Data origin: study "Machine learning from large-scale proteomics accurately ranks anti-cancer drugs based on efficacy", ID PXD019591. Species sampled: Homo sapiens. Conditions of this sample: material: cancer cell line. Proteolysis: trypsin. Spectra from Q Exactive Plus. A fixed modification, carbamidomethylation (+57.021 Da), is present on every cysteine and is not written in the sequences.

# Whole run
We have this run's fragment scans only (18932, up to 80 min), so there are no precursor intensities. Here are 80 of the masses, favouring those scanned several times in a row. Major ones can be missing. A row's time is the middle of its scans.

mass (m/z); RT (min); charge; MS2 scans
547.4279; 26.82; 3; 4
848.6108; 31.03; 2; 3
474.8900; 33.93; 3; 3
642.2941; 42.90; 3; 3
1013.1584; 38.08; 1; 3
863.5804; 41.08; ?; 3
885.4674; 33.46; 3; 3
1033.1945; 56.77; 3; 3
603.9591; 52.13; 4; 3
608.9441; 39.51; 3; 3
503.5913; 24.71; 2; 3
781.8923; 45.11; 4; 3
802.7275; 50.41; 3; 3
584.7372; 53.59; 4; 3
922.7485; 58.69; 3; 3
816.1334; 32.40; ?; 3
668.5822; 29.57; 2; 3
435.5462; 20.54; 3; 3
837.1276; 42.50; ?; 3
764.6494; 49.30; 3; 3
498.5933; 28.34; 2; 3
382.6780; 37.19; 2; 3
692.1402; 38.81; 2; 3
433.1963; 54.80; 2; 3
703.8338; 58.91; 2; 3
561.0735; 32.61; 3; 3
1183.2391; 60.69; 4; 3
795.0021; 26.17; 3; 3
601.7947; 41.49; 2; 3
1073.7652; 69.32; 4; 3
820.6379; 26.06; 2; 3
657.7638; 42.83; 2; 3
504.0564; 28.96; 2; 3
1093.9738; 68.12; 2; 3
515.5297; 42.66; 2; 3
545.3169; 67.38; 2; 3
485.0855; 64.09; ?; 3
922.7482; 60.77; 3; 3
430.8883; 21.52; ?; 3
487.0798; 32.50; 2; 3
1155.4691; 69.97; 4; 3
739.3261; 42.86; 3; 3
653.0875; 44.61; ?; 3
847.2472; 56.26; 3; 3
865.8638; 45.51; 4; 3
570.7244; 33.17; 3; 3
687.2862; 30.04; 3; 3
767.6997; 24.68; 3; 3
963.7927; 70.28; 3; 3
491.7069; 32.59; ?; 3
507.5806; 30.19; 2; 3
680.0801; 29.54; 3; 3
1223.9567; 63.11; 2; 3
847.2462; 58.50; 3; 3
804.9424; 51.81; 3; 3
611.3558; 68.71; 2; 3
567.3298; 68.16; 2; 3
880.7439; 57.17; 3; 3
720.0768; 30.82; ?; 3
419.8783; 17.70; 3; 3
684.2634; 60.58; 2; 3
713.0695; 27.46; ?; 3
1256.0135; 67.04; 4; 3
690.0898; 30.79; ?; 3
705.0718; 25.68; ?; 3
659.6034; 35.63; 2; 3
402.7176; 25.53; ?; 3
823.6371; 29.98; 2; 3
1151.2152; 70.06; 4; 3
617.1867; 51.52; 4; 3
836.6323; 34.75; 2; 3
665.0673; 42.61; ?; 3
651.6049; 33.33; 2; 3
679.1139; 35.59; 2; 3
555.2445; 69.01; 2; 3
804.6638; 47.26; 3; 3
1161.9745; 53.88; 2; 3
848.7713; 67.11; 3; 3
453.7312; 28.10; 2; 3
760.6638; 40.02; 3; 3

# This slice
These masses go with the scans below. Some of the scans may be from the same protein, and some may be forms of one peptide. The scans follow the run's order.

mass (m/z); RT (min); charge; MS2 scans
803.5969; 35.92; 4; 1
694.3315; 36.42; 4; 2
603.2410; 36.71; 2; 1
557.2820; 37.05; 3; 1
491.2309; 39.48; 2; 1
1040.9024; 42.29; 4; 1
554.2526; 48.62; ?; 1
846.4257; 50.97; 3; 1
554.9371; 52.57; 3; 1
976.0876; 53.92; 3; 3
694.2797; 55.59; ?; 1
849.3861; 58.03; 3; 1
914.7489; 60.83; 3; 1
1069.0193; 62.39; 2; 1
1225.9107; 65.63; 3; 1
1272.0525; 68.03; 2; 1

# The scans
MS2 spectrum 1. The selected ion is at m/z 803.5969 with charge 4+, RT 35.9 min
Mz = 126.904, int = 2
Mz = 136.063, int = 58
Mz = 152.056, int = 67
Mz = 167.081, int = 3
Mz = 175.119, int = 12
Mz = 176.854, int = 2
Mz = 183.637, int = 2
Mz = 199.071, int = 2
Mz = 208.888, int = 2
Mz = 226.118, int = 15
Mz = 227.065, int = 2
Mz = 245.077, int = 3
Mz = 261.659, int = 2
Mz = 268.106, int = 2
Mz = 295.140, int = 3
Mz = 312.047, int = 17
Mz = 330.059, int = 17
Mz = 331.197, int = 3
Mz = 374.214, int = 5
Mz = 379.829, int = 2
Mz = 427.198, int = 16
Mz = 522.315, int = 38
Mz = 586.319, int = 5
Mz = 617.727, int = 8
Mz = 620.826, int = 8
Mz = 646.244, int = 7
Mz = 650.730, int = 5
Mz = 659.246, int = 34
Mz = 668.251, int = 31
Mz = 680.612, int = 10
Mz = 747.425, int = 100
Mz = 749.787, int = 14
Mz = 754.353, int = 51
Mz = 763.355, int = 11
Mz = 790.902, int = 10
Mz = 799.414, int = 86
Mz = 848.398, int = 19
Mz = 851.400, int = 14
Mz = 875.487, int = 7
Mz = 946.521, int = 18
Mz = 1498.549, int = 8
ID: EDSSGMHHENQTYPPYS[+79.9663]PQAQPQPIHR
How sure: strong, 85%
From: Tight junction protein 1 (TJP1, Q07157)
Peak labels:
* 175.119 = y1+
* 226.118 = int(PQ)
* 227.065 = b2-H2O+
* 245.077 = b2+
* 261.659 = y4++
* 374.214 = y6++
* 522.315 = y4+
* 586.319 = y10++
* 617.727 = b11-H2O++
* 620.826 = y11-H3PO4++
* 668.251 = b12-H2O++
* 747.425 = y6+
* 749.787 = b13-H2O++
* 799.414 = y14-H3PO4++
* 848.398 = y14++
* 875.487 = y7+
* 946.521 = y8+
* 1498.549 = b13-H2O+

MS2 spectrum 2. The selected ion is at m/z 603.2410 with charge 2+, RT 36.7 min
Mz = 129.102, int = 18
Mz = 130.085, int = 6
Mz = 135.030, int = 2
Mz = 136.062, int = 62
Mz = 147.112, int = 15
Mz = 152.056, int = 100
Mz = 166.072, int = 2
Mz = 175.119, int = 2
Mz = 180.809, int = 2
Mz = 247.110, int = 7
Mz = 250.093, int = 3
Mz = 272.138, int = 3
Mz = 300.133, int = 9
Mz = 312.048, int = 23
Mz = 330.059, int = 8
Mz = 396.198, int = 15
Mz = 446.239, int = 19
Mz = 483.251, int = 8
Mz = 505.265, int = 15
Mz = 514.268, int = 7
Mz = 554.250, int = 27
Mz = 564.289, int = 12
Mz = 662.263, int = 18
ID: unidentified

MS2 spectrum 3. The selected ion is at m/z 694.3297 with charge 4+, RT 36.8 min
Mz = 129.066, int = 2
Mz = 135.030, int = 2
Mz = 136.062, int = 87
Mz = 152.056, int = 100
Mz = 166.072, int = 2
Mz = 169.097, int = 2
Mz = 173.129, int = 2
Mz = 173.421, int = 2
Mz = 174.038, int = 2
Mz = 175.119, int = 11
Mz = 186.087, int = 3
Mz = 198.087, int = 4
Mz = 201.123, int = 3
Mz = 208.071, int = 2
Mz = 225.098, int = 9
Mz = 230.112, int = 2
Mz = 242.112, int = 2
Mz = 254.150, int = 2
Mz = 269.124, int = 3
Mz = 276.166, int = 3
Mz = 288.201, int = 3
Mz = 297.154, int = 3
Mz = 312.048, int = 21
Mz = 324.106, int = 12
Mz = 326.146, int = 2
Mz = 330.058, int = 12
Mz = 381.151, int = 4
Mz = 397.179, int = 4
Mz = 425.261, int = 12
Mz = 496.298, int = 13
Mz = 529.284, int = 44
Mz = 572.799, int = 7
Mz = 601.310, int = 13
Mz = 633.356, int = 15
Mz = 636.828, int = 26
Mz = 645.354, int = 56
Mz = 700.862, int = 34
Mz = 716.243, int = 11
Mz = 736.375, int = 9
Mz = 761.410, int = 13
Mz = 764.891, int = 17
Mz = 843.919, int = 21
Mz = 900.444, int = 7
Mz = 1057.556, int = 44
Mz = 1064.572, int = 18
ID: SHSS[+79.9663]PASLQLGTGAGAAGSPAQQHAHLR
How sure: moderate, 70%
Close rivals: SHS[+79.9663]SPASLQLGTGAGAAGSPAQQHAHLR (very weak, 25%); SHSSPAS[+79.9663]LQLGTGAGAAGSPAQQHAHLR (very weak, 5%)
The site of the modification is ambiguous.
From: WW domain-containing transcription regulator protein 1 (WWTR1, Q9GZV5)
Peak labels under the best match:
* 129.066 = int(GA)
* 169.097 = int(PA)
* 173.129 = int(SL-CO)
* 175.119 = y1+
* 186.087 = int(GAG)
* 201.123 = int(SL)
* 225.098 = b2+
* 230.112 = int(TGA)
* 242.112 = int(GSP)
* 288.201 = y2+
* 297.154 = int(PAQ)
* 381.151 = b4-H3PO4+
* 425.261 = y3+
* 496.298 = y4+
* 529.284 = y9++
* 572.799 = y10++
* 601.310 = y11++
* 633.356 = y5+
* 636.828 = y12++
* 700.862 = y14++
* 716.243 = b7-H2O+
* 736.375 = y15++
* 761.410 = y6+
* 764.891 = y16++
* 843.919 = y18++
* 1057.556 = y9+

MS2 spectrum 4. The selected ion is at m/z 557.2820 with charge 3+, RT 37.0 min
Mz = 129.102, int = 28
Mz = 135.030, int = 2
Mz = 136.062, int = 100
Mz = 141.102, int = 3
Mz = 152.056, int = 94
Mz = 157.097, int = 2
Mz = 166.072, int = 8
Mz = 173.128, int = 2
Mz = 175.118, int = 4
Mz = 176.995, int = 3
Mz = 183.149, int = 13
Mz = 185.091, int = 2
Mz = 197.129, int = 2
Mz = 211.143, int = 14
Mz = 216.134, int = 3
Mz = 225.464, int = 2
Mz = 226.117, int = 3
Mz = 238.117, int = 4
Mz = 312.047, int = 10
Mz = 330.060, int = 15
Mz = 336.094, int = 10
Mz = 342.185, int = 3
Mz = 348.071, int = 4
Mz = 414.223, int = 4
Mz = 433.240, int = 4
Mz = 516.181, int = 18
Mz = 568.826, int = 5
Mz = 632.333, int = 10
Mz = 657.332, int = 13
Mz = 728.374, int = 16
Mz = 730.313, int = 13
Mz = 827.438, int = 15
ID: PAS[+79.9663]PTPVIVASHTANK
How sure: strong, 90%
From: Coatomer subunit beta' (COPB2, P35606)
Peak labels:
* 129.102 = y1-H2O+
* 141.102 = a2+
* 238.117 = b3-H3PO4+
* 336.094 = b3+
* 414.223 = y8++
* 433.240 = y4+
* 516.181 = b5-H2O+
* 568.826 = y11++
* 632.333 = b7-H3PO4+
* 657.332 = y6+
* 728.374 = y7+
* 730.313 = b7+
* 827.438 = y8+

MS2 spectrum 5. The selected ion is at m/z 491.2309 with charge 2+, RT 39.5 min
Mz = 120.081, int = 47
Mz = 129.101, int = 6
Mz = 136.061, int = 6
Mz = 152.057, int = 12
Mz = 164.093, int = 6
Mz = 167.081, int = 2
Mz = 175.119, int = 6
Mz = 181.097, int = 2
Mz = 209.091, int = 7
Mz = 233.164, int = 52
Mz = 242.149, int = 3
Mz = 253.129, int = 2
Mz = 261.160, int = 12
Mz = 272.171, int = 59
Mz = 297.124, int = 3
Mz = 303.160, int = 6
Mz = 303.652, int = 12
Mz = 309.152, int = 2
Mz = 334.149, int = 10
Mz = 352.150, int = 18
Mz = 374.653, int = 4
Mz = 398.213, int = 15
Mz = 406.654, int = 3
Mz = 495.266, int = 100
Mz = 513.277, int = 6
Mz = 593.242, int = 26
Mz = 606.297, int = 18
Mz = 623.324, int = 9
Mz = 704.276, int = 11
ID: FLQPGS[+79.9663]PR
How sure: very strong, 99%
From: Glutathione S-transferase A1 (GSTA1, P08263) (or a close relative)
Peak labels:
* 120.081 = immonium F
* 175.119 = y1+
* 233.164 = a2+
* 242.149 = int(LQ)
* 261.160 = b2+
* 272.171 = y2+
* 297.124 = y5++
* 352.150 = y6-H2O++
* 398.213 = y4-H3PO4+
* 495.266 = y5-H3PO4+
* 593.242 = y5+
* 623.324 = y6-H3PO4+
* 704.276 = y6-NH3+

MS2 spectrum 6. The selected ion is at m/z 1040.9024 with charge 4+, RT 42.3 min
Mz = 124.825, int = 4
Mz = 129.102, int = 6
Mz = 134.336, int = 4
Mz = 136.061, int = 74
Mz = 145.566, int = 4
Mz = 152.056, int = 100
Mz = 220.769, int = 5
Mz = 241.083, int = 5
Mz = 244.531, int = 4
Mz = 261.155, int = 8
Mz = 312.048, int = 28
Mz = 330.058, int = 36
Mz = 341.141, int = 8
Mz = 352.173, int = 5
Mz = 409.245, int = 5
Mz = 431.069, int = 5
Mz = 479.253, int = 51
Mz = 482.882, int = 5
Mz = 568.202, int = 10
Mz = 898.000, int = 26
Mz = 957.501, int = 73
ID: DDEAHLQEDQGEEECFHDCSAS[+79.9663]FEEEPGADKVENK
How sure: very weak, 30%
Close rivals: DDEAHLQEDQGEEECFHDCS[+79.9663]ASFEEEPGADKVENK (very weak, 30%)
The site of the modification is ambiguous.
From: Tetratricopeptide repeat protein 1 (TTC1, Q99614), if the peptide is right
Peak labels under the best match:
* 129.102 = y1-H2O+
* 261.155 = y2+
* 341.141 = b6++
* 479.253 = y9++
* 568.202 = b5+
* 957.501 = y9+

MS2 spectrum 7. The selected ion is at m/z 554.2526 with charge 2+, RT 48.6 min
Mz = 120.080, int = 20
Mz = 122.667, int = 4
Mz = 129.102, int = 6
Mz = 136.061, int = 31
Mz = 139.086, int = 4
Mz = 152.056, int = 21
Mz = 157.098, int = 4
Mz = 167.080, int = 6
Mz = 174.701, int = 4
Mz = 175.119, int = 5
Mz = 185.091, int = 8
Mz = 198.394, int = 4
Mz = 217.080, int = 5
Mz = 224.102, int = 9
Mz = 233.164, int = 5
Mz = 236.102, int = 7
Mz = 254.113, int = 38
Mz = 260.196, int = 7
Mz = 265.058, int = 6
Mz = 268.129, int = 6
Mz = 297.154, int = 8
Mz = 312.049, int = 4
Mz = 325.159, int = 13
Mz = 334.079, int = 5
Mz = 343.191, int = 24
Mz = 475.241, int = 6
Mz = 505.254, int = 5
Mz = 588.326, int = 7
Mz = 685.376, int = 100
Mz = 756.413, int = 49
ID: S[+79.9663]PSAPINWR
How sure: strong, 95%
From: Mitogen-activated protein kinase kinase kinase 3 (MAP3K3, Q99759)
Peak labels:
* 157.098 = int(PS-CO)
* 167.080 = b2-H3PO4+
* 175.119 = y1+
* 185.091 = int(PS)
* 254.113 = b3-H3PO4+
* 265.058 = b2+
* 334.079 = b3-H2O+
* 343.191 = y5++
* 475.241 = y3+
* 588.326 = y4+
* 685.376 = y5+
* 756.413 = y6+

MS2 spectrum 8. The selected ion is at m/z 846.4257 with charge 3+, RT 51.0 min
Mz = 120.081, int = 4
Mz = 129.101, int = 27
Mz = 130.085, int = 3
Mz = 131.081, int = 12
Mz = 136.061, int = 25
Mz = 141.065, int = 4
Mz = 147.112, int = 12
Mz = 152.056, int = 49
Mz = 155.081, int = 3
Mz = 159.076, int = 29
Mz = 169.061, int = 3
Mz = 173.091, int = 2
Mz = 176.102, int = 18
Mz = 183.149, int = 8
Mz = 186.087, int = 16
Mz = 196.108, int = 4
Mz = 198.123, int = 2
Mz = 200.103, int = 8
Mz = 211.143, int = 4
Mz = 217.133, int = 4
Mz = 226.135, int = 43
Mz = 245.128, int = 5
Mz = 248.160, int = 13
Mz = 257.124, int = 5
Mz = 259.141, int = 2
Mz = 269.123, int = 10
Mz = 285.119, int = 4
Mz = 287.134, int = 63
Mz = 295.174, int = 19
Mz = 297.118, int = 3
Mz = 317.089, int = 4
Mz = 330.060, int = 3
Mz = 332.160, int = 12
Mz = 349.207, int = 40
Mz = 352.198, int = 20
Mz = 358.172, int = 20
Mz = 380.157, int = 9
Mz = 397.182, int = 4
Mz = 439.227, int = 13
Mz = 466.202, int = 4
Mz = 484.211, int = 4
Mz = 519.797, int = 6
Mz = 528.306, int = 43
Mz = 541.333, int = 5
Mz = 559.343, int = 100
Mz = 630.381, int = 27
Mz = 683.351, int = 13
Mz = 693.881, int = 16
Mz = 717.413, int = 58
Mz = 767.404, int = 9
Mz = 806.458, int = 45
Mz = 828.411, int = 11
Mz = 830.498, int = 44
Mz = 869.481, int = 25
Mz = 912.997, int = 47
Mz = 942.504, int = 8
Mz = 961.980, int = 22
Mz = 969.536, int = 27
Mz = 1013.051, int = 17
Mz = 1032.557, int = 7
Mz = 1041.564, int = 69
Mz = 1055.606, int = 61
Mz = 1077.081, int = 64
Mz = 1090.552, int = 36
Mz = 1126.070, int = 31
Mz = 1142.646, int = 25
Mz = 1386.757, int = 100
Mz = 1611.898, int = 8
ID: TGQAGSLSGS[+79.9663]PKPFSPQLSAPITTK
How sure: strong, 90%
Close rivals: TGQAGSLS[+79.9663]GSPKPFSPQLSAPITTK (very weak, 5%)
The site of the modification is ambiguous.
From: MYND-type zinc finger-containing chromatin reader ZMYND8 (ZMYND8, Q9ULU4)
Peak labels under the best match:
* 120.081 = immonium F
* 129.101 = y1-H2O+
* 130.085 = y1-NH3+
* 131.081 = a2+
* 141.065 = b2-H2O+
* 147.112 = y1+
* 159.076 = b2+
* 183.149 = int(PI-CO)
* 186.087 = int(GQ)
* 200.103 = int(QA)
* 211.143 = int(PI)
* 217.133 = int(PF-CO)
* 245.128 = int(PF)
* 248.160 = y2+
* 257.124 = int(GQA)
* 259.141 = a3+
* 269.123 = b3-H2O+
* 287.134 = b3+
* 332.160 = int(PFS)
* 349.207 = y3+
* 358.172 = b4+
* 397.182 = b5-H2O+
* 484.211 = b6-H2O+
* 519.797 = y10-NH3++
* 528.306 = y10++
* 541.333 = y5-H2O+
* 559.343 = y5+
* 630.381 = y6+
* 693.881 = y13++
* 717.413 = y7+
* 806.458 = y15++
* 830.498 = y8+
* 869.481 = y17-H3PO4++
* 912.997 = y18-H3PO4++
* 961.980 = y18++
* 969.536 = y19-H3PO4++
* 1013.051 = y20-H3PO4++
* 1041.564 = y21-H3PO4++
* 1055.606 = y10+
* 1077.081 = y22-H3PO4++
* 1090.552 = y21++
* 1126.070 = y22++
* 1142.646 = y11+
* 1386.757 = y13+
* 1611.898 = y15+

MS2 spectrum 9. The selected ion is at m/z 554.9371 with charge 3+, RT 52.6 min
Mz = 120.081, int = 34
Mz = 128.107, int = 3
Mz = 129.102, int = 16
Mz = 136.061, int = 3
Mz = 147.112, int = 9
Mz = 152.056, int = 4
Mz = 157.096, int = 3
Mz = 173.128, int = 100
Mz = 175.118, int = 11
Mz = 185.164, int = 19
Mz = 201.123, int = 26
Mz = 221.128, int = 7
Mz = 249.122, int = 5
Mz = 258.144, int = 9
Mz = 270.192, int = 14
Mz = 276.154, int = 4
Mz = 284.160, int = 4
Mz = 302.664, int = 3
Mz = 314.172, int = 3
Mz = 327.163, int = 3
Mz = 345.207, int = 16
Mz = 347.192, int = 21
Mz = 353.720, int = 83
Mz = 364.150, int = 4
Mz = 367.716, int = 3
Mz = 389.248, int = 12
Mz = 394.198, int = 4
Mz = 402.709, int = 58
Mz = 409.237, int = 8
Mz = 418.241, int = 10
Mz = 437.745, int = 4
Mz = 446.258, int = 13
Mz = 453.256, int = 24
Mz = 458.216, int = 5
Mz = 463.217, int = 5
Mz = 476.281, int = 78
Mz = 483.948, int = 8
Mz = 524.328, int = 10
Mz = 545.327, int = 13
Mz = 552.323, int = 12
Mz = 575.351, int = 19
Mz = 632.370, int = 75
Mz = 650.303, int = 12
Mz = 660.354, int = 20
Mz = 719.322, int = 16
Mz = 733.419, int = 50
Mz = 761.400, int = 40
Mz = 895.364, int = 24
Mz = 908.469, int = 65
ID: RLS[+79.9663]NVS[+79.9663]LTGVSTIR
How sure: very strong, 99%
From: Serine/threonine-protein kinase D1 (PRKD1, Q15139)
Peak labels:
* 175.118 = y1+
* 258.144 = int(TGV)
* 270.192 = b2+
* 389.248 = y3+
* 453.256 = b4-H3PO4+
* 476.281 = y4+
* 552.323 = b5-H3PO4+
* 575.351 = y5+
* 632.370 = y6+
* 650.303 = b5+
* 719.322 = b6-H3PO4+
* 733.419 = y7+
Probable co-eluting peptide: SLFTDVVAEK, charge 2, m/z 554.80; its peaks: y1+ 147.112, b2+ 201.123, y2+ 276.154, y3+ 347.192, y4+ 446.258, y5+ 545.327, y6+ 660.354, y7+ 761.400, y8+ 908.469

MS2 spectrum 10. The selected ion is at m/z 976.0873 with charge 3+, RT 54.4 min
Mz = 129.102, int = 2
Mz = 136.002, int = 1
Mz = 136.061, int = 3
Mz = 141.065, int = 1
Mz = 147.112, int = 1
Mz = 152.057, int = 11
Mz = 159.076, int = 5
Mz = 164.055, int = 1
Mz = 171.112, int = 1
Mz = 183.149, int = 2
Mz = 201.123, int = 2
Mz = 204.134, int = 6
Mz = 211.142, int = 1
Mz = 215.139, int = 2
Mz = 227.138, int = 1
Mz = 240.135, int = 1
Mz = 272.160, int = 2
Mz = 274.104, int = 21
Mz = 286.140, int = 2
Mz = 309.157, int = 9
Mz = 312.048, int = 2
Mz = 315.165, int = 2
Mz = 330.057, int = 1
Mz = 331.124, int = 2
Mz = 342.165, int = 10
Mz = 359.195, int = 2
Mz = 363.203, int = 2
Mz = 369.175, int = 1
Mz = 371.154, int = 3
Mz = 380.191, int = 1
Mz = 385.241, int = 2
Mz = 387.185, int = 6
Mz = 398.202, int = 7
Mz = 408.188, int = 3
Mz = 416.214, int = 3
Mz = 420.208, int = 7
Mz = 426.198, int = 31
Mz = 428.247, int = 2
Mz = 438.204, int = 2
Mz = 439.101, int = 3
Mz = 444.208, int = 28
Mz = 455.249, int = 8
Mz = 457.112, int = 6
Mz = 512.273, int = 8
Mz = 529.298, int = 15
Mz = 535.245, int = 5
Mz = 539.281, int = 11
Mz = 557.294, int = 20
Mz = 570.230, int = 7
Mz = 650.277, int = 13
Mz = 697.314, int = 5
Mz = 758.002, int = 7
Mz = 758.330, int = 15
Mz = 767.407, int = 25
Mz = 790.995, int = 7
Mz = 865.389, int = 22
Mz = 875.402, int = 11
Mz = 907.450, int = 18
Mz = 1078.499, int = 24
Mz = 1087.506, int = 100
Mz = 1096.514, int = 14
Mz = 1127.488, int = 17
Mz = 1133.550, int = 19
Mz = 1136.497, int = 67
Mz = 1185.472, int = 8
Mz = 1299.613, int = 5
ID: TGDLGIPPNPEDRS[+79.9663]PS[+79.9663]PEPIYNSEGK
How sure: strong, 90%
From: Splicing factor 1 (SF1, Q15637)
Peak labels:
* 129.102 = y1-H2O+
* 141.065 = b2-H2O+
* 147.112 = y1+
* 159.076 = b2+
* 171.112 = int(LG)
* 183.149 = int(IP-CO)
* 204.134 = y2+
* 211.142 = int(IP)
* 274.104 = b3+
* 286.140 = int(GDL)
* 309.157 = int(PPN)
* 315.165 = y3-H2O+
* 331.124 = int(NSE)
* 359.195 = a4+
* 369.175 = b4-H2O+
* 387.185 = b4+
* 416.214 = a5+
* 420.208 = y4+
* 426.198 = b5-H2O+
* 444.208 = b5+
* 529.298 = a6+
* 539.281 = b6-H2O+
* 557.294 = b6+
* 650.277 = int(PPNPED)
* 697.314 = y6+
* 907.450 = y8+
* 1133.550 = y10+
* 1136.497 = y20-H3PO4++
* 1185.472 = y20++
* 1299.613 = y12-H3PO4+

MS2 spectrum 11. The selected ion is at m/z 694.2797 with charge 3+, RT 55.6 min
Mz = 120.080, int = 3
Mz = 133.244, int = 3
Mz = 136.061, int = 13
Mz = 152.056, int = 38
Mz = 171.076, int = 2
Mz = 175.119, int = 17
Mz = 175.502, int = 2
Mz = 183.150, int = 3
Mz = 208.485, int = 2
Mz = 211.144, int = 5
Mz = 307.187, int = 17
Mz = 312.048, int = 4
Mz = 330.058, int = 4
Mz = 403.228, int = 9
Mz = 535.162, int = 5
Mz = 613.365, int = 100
ID: S[+79.9663]QSSHS[+79.9663]YDDSTLPLIDR
How sure: very weak, 10%
Close rivals: S[+79.9663]QSS[+79.9663]HSYDDSTLPLIDR (very weak, 10%); S[+79.9663]QS[+79.9663]SHSYDDSTLPLIDR (very weak, 10%); S[+79.9663]QSSHSYDDS[+79.9663]TLPLIDR (very weak, 10%)
The site of the modification is ambiguous.
From: Catenin delta-1 (CTNND1, O60716), if the peptide is right
Peak labels under the best match:
* 175.119 = y1+
* 183.150 = int(LP-CO)
* 211.144 = int(LP)
* 307.187 = y5++
* 403.228 = y3+
* 535.162 = b9-H3PO4++
* 613.365 = y5+

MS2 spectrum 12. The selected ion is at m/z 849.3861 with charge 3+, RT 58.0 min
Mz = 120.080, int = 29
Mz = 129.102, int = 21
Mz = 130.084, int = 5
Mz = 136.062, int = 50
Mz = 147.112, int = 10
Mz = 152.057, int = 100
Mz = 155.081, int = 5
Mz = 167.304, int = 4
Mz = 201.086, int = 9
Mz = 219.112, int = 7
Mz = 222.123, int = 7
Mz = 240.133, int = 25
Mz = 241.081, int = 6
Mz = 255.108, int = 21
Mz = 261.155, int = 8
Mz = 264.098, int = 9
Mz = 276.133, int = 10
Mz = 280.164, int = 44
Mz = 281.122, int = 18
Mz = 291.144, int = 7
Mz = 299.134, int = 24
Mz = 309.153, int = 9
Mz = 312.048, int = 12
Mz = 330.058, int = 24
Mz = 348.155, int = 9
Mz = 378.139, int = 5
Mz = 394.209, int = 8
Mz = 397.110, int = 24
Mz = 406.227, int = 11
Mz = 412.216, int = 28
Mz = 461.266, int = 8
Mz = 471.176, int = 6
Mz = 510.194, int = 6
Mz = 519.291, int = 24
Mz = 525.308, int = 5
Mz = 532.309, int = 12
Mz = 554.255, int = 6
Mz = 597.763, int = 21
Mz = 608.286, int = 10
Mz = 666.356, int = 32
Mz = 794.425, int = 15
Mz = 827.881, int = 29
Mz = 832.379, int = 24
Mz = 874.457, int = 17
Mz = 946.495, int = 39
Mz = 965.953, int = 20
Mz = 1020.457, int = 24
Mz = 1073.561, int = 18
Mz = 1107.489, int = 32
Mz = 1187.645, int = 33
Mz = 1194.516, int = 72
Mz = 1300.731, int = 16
ID: [-17.0265]-QKS[+79.9663]PLFQFAEISSSTSHSDASTK
How sure: very strong, 99%
From: HMG box transcription factor BBX (BBX, Q8WY36)
Peak labels:
* 120.080 = immonium F
* 129.102 = y1-H2O+
* 130.084 = y1-NH3+
* 147.112 = y1+
* 155.081 = b3-H3PO4++
* 222.123 = b2-H2O+
* 240.133 = b2+
* 309.153 = b3-H3PO4+
* 348.155 = int(FAE)
* 378.139 = int(S[+79.9663]PL)
* 406.227 = y4+
* 519.291 = b5-H3PO4+
* 597.763 = y12++
* 608.286 = y6+
* 666.356 = b6-H3PO4+
* 794.425 = b7-H3PO4+
* 827.881 = y16++
* 832.379 = y8+
* 1020.457 = y10+
* 1107.489 = y11+
* 1194.516 = y12+

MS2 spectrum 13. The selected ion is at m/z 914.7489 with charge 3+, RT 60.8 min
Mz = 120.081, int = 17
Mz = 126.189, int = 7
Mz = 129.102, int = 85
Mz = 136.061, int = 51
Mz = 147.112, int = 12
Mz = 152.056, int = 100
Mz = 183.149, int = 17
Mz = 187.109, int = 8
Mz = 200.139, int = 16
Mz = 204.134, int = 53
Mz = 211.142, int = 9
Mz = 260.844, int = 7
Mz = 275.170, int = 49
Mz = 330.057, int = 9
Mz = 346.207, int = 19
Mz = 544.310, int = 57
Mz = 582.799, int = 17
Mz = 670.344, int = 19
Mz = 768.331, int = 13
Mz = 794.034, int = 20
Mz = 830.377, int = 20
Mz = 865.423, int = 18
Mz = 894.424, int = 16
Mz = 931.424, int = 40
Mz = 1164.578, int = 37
ID: AKPIGPDDAIDALSSDFTCGS[+79.9663]PTAAGK
How sure: strong, 90%
From: Isoform 5 of Calpastatin (CAST, P20810-5) (or a close relative)
Peak labels:
* 120.081 = immonium F
* 129.102 = y1-H2O+
* 147.112 = y1+
* 183.149 = int(PI-CO)
* 187.109 = y2-NH3+
* 200.139 = b2+
* 204.134 = y2+
* 211.142 = int(PI)
* 275.170 = y3+
* 346.207 = y4+
* 544.310 = y6+
* 582.799 = b12++
* 670.344 = y8-H3PO4+
* 768.331 = y8+
* 830.377 = y9-H3PO4+
* 931.424 = y10-H3PO4+
* 1164.578 = b12+

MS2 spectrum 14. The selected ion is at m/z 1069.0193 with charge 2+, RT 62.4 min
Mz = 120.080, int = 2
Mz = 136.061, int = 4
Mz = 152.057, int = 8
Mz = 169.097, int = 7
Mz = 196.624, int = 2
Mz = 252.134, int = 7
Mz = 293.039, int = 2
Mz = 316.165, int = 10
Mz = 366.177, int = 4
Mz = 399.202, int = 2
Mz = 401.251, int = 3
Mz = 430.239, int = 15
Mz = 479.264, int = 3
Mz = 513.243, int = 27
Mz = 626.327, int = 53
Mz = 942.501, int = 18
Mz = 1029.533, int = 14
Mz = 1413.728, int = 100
ID: GGT[+79.9663]PAFLPSSLSPQSSLPASR
How sure: strong, 90%
From: PDZ and LIM domain protein 2 (PDLIM2, Q96JY6)
Peak labels:
* 120.080 = immonium F
* 169.097 = int(PA)
* 316.165 = y3-NH3+
* 366.177 = b5-H3PO4+
* 430.239 = y4+
* 513.243 = b6-H3PO4+
* 626.327 = b7-H3PO4+
* 942.501 = y9+
* 1029.533 = y10+
* 1413.728 = y14+

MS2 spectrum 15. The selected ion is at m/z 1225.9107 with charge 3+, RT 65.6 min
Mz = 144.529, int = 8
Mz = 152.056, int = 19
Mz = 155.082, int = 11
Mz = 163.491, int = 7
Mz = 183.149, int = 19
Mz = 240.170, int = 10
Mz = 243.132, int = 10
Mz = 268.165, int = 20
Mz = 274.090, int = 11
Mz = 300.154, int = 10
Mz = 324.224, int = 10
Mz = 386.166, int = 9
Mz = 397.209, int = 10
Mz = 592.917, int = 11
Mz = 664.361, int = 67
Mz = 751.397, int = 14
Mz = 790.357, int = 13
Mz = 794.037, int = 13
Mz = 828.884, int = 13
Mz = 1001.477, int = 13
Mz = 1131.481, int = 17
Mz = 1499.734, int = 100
ID: KLDDQSEDEALELEGPLIT[+79.9663]PGSGSIYSSPGLYSK
How sure: weak, 45%
From: Fermitin family homolog 2 (FERMT2, Q96AC1), if the peptide is right
Peak labels:
* 155.082 = int(GP)
* 243.132 = int(LE)
* 268.165 = int(GPL)
* 300.154 = int(LEG)
* 386.166 = int(PGSGS)
* 397.209 = y3+
* 664.361 = y6+
* 751.397 = y7+
* 1001.477 = y9+
* 1131.481 = b10+
* 1499.734 = y15+

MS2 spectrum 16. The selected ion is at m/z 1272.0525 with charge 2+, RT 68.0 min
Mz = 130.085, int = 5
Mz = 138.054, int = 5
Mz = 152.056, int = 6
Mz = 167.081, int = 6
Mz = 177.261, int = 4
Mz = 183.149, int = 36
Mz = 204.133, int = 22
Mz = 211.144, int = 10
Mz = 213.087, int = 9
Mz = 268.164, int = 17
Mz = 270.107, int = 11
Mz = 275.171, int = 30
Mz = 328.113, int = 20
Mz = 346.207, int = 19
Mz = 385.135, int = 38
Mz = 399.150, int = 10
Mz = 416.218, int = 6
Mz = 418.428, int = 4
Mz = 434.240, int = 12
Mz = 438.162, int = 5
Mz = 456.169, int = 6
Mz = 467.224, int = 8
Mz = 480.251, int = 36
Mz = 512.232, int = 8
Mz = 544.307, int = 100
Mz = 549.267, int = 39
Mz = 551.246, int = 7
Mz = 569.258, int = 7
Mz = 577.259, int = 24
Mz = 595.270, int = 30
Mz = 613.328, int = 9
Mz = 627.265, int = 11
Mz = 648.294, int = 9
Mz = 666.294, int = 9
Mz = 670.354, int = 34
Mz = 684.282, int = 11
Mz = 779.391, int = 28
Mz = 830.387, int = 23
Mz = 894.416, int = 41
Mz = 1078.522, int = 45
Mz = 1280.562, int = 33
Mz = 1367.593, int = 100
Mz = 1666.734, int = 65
Relative to scan 13, this peptide measures about 199.13 Da lighter. Shared peaks include that scan's y2+, y3+, y4+ and y6+.
ID: PIGPDDAIDALSSDFTCGS[+79.9663]PTAAGK
How sure: very strong, 99%
From: Isoform 5 of Calpastatin (CAST, P20810-5) (or a close relative)
Peak labels:
* 130.085 = y1-NH3+
* 183.149 = a2+
* 204.133 = y2+
* 211.144 = b2+
* 213.087 = int(PD)
* 268.164 = b3+
* 270.107 = int(GPD)
* 275.171 = y3+
* 328.113 = int(PDD)
* 346.207 = y4+
* 385.135 = int(GPDD)
* 399.150 = int(PDDA)
* 512.232 = int(PDDAI)
* 544.307 = y6+
* 577.259 = b6-H2O+
* 595.270 = b6+
* 613.328 = y7-H3PO4+
* 627.265 = int(PDDAID)
* 648.294 = b7-H2O+
* 670.354 = y8-H3PO4+
* 779.391 = b8+
* 830.387 = y9-H3PO4+
* 894.416 = b9+
* 1280.562 = y13-H3PO4+
* 1367.593 = y14-H3PO4+
* 1666.734 = y17-H3PO4+

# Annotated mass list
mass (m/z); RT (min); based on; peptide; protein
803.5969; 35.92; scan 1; EDSSGMHHENQTYPPYS[+79.9663]PQAQPQPIHR; TJP1
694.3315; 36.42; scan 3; SHSS[+79.9663]PASLQLGTGAGAAGSPAQQHAHLR (site uncertain); WWTR1
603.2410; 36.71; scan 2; unlabelled; -
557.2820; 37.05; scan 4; PAS[+79.9663]PTPVIVASHTANK; COPB2
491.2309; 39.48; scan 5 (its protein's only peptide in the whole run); FLQPGS[+79.9663]PR; GSTA1 (or a close relative) (rests on one peptide)
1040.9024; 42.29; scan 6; DDEAHLQEDQGEEECFHDCSAS[+79.9663]FEEEPGADKVENK (only a guess); TTC1, if the peptide is right
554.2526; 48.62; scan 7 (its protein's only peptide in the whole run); S[+79.9663]PSAPINWR; MAP3K3 (rests on one peptide)
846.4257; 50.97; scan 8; TGQAGSLSGS[+79.9663]PKPFSPQLSAPITTK (site uncertain); ZMYND8
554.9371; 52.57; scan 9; RLS[+79.9663]NVS[+79.9663]LTGVSTIR; PRKD1
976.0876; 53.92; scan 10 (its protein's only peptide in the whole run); TGDLGIPPNPEDRS[+79.9663]PS[+79.9663]PEPIYNSEGK; SF1 (rests on one peptide)
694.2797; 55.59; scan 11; S[+79.9663]QSSHS[+79.9663]YDDSTLPLIDR (only a guess); CTNND1, if the peptide is right
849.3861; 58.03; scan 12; [-17.0265]-QKS[+79.9663]PLFQFAEISSSTSHSDASTK; BBX
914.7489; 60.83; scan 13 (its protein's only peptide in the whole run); AKPIGPDDAIDALSSDFTCGS[+79.9663]PTAAGK; CAST (or a close relative) (rests on one peptide)
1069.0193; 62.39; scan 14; GGT[+79.9663]PAFLPSSLSPQSSLPASR; PDLIM2
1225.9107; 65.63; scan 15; KLDDQSEDEALELEGPLIT[+79.9663]PGSGSIYSSPGLYSK (only a guess); FERMT2, if the peptide is right
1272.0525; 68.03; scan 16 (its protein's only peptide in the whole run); PIGPDDAIDALSSDFTCGS[+79.9663]PTAAGK; CAST (or a close relative) (rests on one peptide)

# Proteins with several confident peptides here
- Scans 13 and 16: 2 peptides of Isoform 5 of Calpastatin (CAST, P20810-5). These scans cover residues 271-297 of its 756 residues. Each could also come from a close relative.